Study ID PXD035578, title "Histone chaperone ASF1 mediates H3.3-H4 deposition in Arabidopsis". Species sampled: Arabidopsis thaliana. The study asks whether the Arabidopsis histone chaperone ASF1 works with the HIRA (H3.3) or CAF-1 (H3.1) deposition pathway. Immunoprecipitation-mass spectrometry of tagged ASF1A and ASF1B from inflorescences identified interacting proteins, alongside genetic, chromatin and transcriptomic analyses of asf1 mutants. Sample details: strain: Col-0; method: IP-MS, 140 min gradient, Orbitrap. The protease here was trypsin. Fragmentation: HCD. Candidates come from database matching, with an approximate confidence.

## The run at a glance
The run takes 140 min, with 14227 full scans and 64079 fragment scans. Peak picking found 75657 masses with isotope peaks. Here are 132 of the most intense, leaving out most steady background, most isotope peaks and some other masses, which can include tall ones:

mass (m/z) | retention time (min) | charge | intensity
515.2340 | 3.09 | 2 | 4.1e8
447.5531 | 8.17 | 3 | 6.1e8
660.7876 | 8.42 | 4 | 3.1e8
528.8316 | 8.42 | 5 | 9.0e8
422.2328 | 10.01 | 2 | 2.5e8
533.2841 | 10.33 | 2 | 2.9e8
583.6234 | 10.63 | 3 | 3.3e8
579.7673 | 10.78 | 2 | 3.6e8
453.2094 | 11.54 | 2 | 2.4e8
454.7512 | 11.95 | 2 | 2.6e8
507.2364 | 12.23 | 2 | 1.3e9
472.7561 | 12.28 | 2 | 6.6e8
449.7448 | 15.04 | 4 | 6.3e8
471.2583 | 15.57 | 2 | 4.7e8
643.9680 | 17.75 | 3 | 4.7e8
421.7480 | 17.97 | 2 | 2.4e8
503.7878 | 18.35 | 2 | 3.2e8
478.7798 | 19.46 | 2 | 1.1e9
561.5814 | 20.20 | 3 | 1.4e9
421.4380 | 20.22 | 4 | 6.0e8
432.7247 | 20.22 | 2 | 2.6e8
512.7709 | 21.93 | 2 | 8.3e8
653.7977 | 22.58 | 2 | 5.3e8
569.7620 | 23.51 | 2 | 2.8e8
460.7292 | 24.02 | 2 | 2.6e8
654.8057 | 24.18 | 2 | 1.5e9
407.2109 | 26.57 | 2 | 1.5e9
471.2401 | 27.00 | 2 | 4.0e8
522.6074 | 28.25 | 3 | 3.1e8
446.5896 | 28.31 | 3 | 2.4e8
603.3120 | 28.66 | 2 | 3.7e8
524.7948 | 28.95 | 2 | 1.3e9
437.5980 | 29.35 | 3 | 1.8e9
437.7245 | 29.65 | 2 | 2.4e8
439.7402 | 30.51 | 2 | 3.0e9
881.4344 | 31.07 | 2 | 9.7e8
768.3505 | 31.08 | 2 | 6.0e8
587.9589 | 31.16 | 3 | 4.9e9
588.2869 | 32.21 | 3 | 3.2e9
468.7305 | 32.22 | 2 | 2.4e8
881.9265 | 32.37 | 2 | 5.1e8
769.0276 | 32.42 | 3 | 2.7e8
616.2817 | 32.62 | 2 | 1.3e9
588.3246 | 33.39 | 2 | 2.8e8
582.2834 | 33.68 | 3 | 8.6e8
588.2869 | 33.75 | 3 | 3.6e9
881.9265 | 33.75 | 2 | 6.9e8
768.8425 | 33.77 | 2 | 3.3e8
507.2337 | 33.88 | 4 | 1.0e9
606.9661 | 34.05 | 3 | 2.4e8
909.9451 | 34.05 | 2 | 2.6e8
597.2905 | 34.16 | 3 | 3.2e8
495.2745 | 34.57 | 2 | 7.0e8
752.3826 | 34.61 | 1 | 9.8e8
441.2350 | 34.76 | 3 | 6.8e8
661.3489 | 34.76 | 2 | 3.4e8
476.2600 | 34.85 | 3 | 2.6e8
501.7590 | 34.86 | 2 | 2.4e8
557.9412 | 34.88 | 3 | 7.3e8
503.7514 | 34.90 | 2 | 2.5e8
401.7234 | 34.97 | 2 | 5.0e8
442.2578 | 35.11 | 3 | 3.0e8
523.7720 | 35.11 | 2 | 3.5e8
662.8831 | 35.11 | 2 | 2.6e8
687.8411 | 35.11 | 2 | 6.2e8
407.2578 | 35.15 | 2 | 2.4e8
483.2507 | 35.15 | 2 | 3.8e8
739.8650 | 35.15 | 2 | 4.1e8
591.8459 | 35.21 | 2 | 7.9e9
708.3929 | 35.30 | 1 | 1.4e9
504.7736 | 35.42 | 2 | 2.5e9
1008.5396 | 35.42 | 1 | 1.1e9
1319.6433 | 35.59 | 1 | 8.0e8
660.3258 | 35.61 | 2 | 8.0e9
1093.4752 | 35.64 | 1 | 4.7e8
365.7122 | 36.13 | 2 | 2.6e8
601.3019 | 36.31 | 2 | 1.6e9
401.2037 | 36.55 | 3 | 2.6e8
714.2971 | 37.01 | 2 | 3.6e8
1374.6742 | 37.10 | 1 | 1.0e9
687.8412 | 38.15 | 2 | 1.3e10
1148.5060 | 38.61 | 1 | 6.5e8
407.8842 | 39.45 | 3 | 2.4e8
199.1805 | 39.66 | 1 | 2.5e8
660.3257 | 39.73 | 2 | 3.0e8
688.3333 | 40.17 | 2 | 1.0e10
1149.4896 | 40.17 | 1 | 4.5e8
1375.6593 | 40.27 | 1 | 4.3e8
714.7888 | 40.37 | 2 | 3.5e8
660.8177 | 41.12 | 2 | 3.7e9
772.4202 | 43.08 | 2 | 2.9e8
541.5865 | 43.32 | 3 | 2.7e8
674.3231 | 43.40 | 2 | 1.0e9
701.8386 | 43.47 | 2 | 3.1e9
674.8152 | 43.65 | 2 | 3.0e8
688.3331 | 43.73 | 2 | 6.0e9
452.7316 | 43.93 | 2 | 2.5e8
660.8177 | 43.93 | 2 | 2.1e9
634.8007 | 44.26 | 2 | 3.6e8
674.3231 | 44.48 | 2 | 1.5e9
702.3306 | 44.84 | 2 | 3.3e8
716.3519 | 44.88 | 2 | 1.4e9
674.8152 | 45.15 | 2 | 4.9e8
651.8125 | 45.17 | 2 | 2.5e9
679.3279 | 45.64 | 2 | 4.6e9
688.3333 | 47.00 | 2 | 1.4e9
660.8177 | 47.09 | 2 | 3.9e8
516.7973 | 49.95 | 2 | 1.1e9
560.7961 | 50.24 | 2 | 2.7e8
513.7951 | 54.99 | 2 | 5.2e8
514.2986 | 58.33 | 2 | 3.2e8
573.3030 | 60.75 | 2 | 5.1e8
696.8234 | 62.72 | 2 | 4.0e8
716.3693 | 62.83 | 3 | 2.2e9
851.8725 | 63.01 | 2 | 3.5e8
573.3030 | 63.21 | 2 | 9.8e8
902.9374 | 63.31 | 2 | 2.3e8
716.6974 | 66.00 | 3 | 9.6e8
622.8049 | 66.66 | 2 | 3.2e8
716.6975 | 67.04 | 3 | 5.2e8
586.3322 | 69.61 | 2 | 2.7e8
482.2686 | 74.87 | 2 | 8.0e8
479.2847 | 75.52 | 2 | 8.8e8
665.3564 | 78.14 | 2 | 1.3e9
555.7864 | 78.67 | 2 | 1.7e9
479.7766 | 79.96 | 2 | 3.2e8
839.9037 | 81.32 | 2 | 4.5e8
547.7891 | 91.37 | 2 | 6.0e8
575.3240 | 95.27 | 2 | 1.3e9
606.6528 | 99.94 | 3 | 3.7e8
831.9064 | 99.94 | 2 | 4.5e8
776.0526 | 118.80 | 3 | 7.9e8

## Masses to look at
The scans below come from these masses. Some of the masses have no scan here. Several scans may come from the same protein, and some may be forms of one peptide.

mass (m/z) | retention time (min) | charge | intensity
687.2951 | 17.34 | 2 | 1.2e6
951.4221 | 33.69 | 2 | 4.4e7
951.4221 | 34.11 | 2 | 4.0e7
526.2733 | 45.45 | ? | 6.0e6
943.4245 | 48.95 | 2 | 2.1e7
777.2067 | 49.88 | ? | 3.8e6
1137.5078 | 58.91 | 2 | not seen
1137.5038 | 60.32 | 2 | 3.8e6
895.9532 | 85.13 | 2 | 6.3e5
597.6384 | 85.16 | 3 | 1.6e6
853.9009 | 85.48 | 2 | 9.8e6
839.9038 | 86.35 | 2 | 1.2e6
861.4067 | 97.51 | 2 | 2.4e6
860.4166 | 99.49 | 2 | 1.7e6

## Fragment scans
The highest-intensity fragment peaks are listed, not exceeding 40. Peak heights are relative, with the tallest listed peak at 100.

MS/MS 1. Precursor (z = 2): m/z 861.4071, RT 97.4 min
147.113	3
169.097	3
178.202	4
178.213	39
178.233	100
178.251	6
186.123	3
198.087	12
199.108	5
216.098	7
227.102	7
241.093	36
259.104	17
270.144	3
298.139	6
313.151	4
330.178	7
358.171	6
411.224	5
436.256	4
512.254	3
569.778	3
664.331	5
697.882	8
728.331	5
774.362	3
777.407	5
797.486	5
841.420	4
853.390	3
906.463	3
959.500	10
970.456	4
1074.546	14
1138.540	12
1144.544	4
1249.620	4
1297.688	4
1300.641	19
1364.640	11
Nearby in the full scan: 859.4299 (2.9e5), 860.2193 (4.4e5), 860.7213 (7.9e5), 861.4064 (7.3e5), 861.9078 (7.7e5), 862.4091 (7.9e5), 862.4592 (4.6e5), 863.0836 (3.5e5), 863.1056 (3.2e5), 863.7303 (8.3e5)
Match: [+43.0058]-TNVPEPAELSEFM[+15.9949]AK
Match confidence: 90%
Competing matches: -
Explained peaks: y1+ = 147.113, y4+ = 512.254, y6+ = 728.331, y7+ = 841.420, y8+ = 970.456, y10+ = 1138.540, y10++ = 569.778, y12+ = 1364.640, b2+ = 259.104, b3+ = 358.171, y6-CH4SO+ = 664.331, y8-CH4SO+ = 906.463, y10-CH4SO+ = 1074.546, y12-CH4SO+ = 1300.641, b2-H2O+ = 241.093, a3+ = 330.178, EPA internal = 298.139, PAEL internal = 411.224

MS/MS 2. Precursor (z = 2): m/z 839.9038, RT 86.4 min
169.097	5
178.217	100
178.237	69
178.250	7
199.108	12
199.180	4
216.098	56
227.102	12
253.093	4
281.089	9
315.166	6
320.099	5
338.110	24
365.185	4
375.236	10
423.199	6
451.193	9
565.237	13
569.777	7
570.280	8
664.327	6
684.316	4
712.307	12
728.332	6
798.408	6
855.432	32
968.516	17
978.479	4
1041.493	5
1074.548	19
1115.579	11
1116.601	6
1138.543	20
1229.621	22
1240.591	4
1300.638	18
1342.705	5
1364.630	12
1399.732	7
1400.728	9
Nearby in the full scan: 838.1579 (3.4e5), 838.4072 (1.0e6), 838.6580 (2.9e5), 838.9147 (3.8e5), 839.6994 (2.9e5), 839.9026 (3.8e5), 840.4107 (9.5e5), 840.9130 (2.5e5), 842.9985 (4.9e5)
Compared with scan 1, this peptide measures about 43.01 Da lighter. The peaks in common include that scan's y6+, y10+, y10++ and y12+. Moved by the same mass: that scan's b2+ to 216.098, b3+ to 315.166.
Match: TNVPEPAELSEFM[+15.9949]AK
Match confidence: 90%
Competing matches: -
Explained peaks: y3+ = 365.185, y6+ = 728.332, y9+ = 1041.493, y10+ = 1138.543, y10++ = 569.777, y12+ = 1364.630, b2+ = 216.098, b3+ = 315.166, y6-CH4SO+ = 664.327, y10-CH4SO+ = 1074.548, y12-CH4SO+ = 1300.638, y10++ isotope = 570.280

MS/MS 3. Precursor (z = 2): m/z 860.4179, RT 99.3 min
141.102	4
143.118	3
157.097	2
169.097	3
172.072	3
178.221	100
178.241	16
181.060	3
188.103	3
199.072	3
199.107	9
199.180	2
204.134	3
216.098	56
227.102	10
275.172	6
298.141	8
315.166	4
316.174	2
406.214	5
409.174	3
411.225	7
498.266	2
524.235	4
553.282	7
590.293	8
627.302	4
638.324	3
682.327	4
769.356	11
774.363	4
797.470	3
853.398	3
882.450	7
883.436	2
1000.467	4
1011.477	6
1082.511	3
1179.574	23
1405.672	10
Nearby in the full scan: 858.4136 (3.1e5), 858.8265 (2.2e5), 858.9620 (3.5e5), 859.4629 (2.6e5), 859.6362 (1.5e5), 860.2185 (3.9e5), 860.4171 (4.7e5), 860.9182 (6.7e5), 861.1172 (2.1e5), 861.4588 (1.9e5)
Match: none found

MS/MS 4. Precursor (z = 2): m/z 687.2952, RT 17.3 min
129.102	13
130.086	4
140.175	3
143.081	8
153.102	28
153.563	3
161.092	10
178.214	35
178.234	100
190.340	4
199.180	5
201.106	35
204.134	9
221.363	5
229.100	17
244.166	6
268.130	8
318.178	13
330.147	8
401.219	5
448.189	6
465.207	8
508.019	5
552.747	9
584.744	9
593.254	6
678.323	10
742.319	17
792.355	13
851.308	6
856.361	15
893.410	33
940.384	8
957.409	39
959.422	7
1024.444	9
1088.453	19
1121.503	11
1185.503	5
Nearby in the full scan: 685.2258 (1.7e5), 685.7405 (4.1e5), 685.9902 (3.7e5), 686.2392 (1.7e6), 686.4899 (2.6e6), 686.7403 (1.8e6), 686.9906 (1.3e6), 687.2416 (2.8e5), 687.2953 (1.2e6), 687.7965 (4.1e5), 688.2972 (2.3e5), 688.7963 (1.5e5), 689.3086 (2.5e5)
Match: STPMTNGGYM[+15.9949]NGK
Match confidence: 99%
Competing matches: -
Explained peaks: y2+ = 204.134, y3+ = 318.178, y7+ = 742.319, y8+ = 856.361, y9+ = 957.409, y10+ = 1088.453, y11+ = 1185.503, y11++ = 593.254, y1-H2O+ = 129.102, y1-NH3+ = 130.086, y4-NH3+ = 448.189, y7-CH4SO+ = 678.323, y9-CH4SO+ = 893.410, y9-NH3+ = 940.384, y11-CH4SO+ = 1121.503, y11-NH3++ = 584.744, b3-H2O+ = 268.130, a2+ = 161.092, TPM internal = 330.147

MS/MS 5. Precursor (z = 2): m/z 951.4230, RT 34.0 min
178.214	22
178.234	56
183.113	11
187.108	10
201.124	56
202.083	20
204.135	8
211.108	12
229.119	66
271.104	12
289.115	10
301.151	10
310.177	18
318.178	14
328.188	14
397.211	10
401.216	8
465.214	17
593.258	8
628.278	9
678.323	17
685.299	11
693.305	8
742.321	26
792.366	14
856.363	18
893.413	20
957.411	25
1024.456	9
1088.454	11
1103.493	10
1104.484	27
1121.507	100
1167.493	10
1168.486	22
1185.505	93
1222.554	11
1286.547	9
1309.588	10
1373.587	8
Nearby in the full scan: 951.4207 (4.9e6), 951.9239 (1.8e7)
Compared with scan 4, the neutral mass is about 528.26 Da heavier. The peaks in common include that scan's y2+, y3+, y7+, y8+, y9+, y10+, y11+ and y11++.
Match: EVVSNSTPMTNGGYM[+15.9949]NGK
Match confidence: 99%
Competing matches: -
Explained peaks: y2+ = 204.135, y3+ = 318.178, y4+ = 465.214, y5+ = 628.278, y6+ = 685.299, y7+ = 742.321, y8+ = 856.363, y9+ = 957.411, y10+ = 1088.454, y11+ = 1185.505, y11++ = 593.258, y12+ = 1286.547, y13+ = 1373.587, b2+ = 229.119, b3+ = 328.188, y2-NH3+ = 187.108, y3-NH3+ = 301.151, y4-CH4SO+ = 401.216, y7-CH4SO+ = 678.323, y8-CH4SO+ = 792.366, y9-CH4SO+ = 893.413, y10-CH4SO+ = 1024.456, y11-CH4SO+ = 1121.507, y11-H2O+ = 1167.493, y11-NH3+ = 1168.486, y12-CH4SO+ = 1222.554, y13-CH4SO+ = 1309.588, b2-H2O+ = 211.108, b3-H2O+ = 310.177, b4-H2O+ = 397.211, a2+ = 201.124, SN internal = 202.083, SNS-H2O internal = 271.104, SNS internal = 289.115

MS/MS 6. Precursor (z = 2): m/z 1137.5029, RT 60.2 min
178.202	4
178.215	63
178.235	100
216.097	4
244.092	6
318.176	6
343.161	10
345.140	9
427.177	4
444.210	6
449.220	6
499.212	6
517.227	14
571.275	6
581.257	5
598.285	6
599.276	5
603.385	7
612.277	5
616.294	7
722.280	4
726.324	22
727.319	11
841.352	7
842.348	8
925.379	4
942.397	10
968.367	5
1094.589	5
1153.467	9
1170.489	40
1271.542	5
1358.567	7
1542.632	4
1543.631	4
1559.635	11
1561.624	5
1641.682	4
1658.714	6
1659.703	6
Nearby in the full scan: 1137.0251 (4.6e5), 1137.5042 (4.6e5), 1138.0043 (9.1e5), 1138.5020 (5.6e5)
Match: ATTNEVVSNSTPMTN[+0.9840]GGYMNGK
Match confidence: 99%
Competing matches: -
Explained peaks: y3+ = 318.176, y4+ = 449.220, y5+ = 612.277, y7+ = 726.324, y8+ = 841.352, y9+ = 942.397, y11+ = 1170.489, y12+ = 1271.542, y13+ = 1358.567, y15+ = 1559.635, y16+ = 1658.714, b5+ = 517.227, b6+ = 616.294, y9-NH3+ = 925.379, y11-NH3+ = 1153.467, y15-NH3+ = 1542.632, y16-NH3+ = 1641.682, b5-H2O+ = 499.212, b6-H2O+ = 598.285, b6-NH3+ = 599.276, TN internal = 216.097, NE internal = 244.092, NEV internal = 343.161, TNE internal = 345.140, TNEV internal = 444.210, y15-NH3+ isotope = 1543.631

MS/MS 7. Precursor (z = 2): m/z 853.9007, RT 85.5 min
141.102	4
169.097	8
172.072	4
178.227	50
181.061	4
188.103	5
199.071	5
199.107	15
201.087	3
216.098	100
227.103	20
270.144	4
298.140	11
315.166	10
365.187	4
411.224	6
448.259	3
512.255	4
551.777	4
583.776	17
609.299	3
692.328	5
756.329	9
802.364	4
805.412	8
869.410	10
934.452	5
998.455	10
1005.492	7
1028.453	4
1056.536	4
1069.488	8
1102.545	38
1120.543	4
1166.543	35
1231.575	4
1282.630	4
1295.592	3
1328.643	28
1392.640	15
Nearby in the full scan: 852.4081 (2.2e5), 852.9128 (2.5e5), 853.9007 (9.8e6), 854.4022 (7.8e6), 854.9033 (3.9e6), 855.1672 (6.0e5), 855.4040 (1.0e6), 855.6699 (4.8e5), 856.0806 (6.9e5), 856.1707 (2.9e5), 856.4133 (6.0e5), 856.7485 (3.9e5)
Against scan 2, the neutral mass is about 27.99 Da heavier. Recurring here: that scan's b2+, b3+ and y3+. Shifted by that mass, divided by the ion's charge: that scan's y6+ to 756.329, y9+ to 1069.488, y10+ to 1166.543, y10++ to 583.776, y12+ to 1392.640.
Match: TNVPEPAELS[+27.9949]EFM[+15.9949]AK
Match confidence: 90%
Competing matches: -
Explained peaks: y3+ = 365.187, y4+ = 512.255, y6+ = 756.329, y7+ = 869.410, y8+ = 998.455, y9+ = 1069.488, y10+ = 1166.543, y10++ = 583.776, y11+ = 1295.592, y12+ = 1392.640, b2+ = 216.098, b3+ = 315.166, y4-CH4SO+ = 448.259, y7-CH4SO+ = 805.412, y9-CH4SO+ = 1005.492, y10-CH4SO+ = 1102.545, y10-CH4SO++ = 551.777, y12-CH4SO+ = 1328.643, b2-NH3+ = 199.071, b3-NH3+ = 298.140, b7-NH3+ = 692.328, b9-NH3+ = 934.452, a2+ = 188.103, PA-CO internal = 141.102, PA internal = 169.097, PE-CO internal = 199.107, AE internal = 201.087, PE internal = 227.103, PAEL internal = 411.224

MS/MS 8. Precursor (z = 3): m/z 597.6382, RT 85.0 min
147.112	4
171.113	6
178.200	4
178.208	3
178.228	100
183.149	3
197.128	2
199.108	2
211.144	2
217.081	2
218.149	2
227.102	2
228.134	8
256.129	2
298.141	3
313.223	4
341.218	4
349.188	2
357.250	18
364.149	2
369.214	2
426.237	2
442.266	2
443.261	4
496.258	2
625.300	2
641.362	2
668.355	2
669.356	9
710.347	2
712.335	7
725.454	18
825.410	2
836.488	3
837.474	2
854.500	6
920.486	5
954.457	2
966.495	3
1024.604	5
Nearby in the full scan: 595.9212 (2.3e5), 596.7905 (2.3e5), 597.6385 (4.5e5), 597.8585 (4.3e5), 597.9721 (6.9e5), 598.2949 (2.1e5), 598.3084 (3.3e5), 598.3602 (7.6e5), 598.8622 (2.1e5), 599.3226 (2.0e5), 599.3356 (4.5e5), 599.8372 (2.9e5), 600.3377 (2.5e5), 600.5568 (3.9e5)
Match: KTNVPEPAELSEFMAK
Match confidence: 99%
Competing matches: -
Explained peaks: y1+ = 147.112, y2+ = 218.149, y3+ = 349.188, y4+ = 496.258, y5+ = 625.300, y6+ = 712.335, y7+ = 825.410, y8+ = 954.457, b4+ = 443.261, b6+ = 669.356, b9+ = 966.495, b4-NH3+ = 426.237, a6+ = 641.362

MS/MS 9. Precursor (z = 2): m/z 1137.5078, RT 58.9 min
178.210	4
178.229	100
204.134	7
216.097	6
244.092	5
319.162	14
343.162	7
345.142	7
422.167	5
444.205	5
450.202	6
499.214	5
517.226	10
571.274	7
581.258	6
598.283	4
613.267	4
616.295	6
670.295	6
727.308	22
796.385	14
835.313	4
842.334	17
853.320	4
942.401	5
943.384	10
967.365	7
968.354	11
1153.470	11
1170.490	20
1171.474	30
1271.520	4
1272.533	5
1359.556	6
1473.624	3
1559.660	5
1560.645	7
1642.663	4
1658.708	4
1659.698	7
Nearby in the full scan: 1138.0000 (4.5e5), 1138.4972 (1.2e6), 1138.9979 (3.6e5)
The same precursor as scan 6. A modification may sit on another residue here, which would move the fragments between the two sites. Recurring here: scan 6's b5+, b6+, y9+, y11+, y15+ and y16+.
Match: ATTNEVVSNSTPMTNGGYMN[+0.9840]GK
Match confidence: 99%
Competing matches: -
Explained peaks: y2+ = 204.134, y3+ = 319.162, y4+ = 450.202, y5+ = 613.267, y7+ = 727.308, y9+ = 942.401, y11+ = 1170.490, y15+ = 1559.660, y16+ = 1658.708, b5+ = 517.226, b6+ = 616.295, y11-NH3+ = 1153.470, b5-H2O+ = 499.214, b6-H2O+ = 598.283, NEV internal = 343.162, TNE internal = 345.142, y16+ isotope = 1659.698

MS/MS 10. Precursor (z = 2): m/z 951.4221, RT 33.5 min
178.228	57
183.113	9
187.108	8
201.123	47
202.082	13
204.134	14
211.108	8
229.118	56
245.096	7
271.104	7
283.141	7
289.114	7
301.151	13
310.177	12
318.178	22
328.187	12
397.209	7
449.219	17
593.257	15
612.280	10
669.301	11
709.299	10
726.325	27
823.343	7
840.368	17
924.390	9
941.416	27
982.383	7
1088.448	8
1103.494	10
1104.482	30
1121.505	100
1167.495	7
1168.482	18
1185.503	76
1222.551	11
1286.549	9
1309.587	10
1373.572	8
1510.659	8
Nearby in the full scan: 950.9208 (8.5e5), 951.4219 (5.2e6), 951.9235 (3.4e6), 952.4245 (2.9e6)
Same precursor as scan 5 and at about the same time. A modification may sit on another residue here, which would move the fragments between the two sites. Shared peaks include scan 5's b3+, y2+, y3+, y10+, y11+, y11++, y12+ and y13+.
Match: EVVSNSTPM[+15.9949]TNGGYMNGK
Match confidence: 99%
Competing matches: -
Explained peaks: y2+ = 204.134, y3+ = 318.178, y4+ = 449.219, y5+ = 612.280, y6+ = 669.301, y7+ = 726.325, y8+ = 840.368, y9+ = 941.416, y10+ = 1088.448, y11+ = 1185.503, y11++ = 593.257, y12+ = 1286.549, y13+ = 1373.572, b2+ = 229.118, b3+ = 328.187, y2-NH3+ = 187.108, y3-NH3+ = 301.151, y7-NH3+ = 709.299, y8-NH3+ = 823.343, y9-NH3+ = 924.390, y11-CH4SO+ = 1121.505, y11-H2O+ = 1167.495, y11-NH3+ = 1168.482, y12-CH4SO+ = 1222.551, y13-CH4SO+ = 1309.587, y15-CH4SO+ = 1510.659, b2-H2O+ = 211.108, b3-H2O+ = 310.177, b4-H2O+ = 397.209, a2+ = 201.123, SN internal = 202.082, PM[+15.9949] internal = 245.096, SNS-H2O internal = 271.104, SNS internal = 289.114

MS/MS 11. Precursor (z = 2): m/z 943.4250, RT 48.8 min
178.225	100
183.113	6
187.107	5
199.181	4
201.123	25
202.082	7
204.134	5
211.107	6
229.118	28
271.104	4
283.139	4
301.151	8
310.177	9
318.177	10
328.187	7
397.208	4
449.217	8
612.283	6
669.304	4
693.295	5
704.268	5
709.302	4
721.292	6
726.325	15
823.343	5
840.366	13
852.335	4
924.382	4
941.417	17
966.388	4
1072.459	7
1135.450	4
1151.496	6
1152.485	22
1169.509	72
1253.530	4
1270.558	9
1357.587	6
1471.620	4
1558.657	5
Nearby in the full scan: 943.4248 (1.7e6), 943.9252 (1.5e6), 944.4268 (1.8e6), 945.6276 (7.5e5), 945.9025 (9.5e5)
Compared with scan 10, this peptide measures about 15.99 Da lighter. The peaks in common include scan 10's y2+, y3+, y4+, y5+, y6+, y7+, y8+ and y9+. Shifted by that mass: scan 10's y10+ to 1072.459, y11+ to 1169.509, y12+ to 1270.558, y13+ to 1357.587.
Match: EVVSNSTPMTNGGYMNGK
Match confidence: 99%
Competing matches: -
Explained peaks: y2+ = 204.134, y3+ = 318.177, y4+ = 449.217, y5+ = 612.283, y6+ = 669.304, y7+ = 726.325, y8+ = 840.366, y9+ = 941.417, y10+ = 1072.459, y11+ = 1169.509, y12+ = 1270.558, y13+ = 1357.587, y14+ = 1471.620, y15+ = 1558.657, b2+ = 229.118, b3+ = 328.187, y2-NH3+ = 187.107, y3-NH3+ = 301.151, y7-NH3+ = 709.302, y8-NH3+ = 823.343, y9-NH3+ = 924.382, y11-H2O+ = 1151.496, y11-NH3+ = 1152.485, y12-NH3+ = 1253.530, b2-H2O+ = 211.107, b3-H2O+ = 310.177, b4-H2O+ = 397.208, a2+ = 201.123, SN internal = 202.082

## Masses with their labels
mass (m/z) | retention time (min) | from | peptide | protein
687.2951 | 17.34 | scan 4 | STPMTNGGYM[+15.9949]NGK | BCCP2
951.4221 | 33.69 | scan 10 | EVVSNSTPM[+15.9949]TNGGYMNGK | BCCP2
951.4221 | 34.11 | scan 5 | EVVSNSTPMTNGGYM[+15.9949]NGK | BCCP2
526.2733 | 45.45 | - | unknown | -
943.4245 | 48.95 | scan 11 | EVVSNSTPMTNGGYMNGK | BCCP2
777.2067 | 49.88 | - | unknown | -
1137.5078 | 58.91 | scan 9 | ATTNEVVSNSTPMTNGGYMN[+0.9840]GK | BCCP2
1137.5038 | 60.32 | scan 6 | ATTNEVVSNSTPMTN[+0.9840]GGYMNGK | BCCP2
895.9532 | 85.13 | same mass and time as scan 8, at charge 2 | KTNVPEPAELSEFMAK | BCCP2
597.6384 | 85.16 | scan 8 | KTNVPEPAELSEFMAK | BCCP2
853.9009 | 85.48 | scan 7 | TNVPEPAELS[+27.9949]EFM[+15.9949]AK | BCCP2
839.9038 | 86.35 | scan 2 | TNVPEPAELSEFM[+15.9949]AK | BCCP2
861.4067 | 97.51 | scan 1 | [+43.0058]-TNVPEPAELSEFM[+15.9949]AK | BCCP2
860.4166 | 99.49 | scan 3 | unknown | -

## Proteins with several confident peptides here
- Scans 1, 2, 4, 5, 6, 7, 8, 9, 10 and 11: 5 peptides of Biotin carboxyl carrier protein of acetyl-CoA carboxylase 2, chloroplastic (BCCP2, Q9LLC1). These scans cover residues 54-75 and 77-92 of its 255 residues.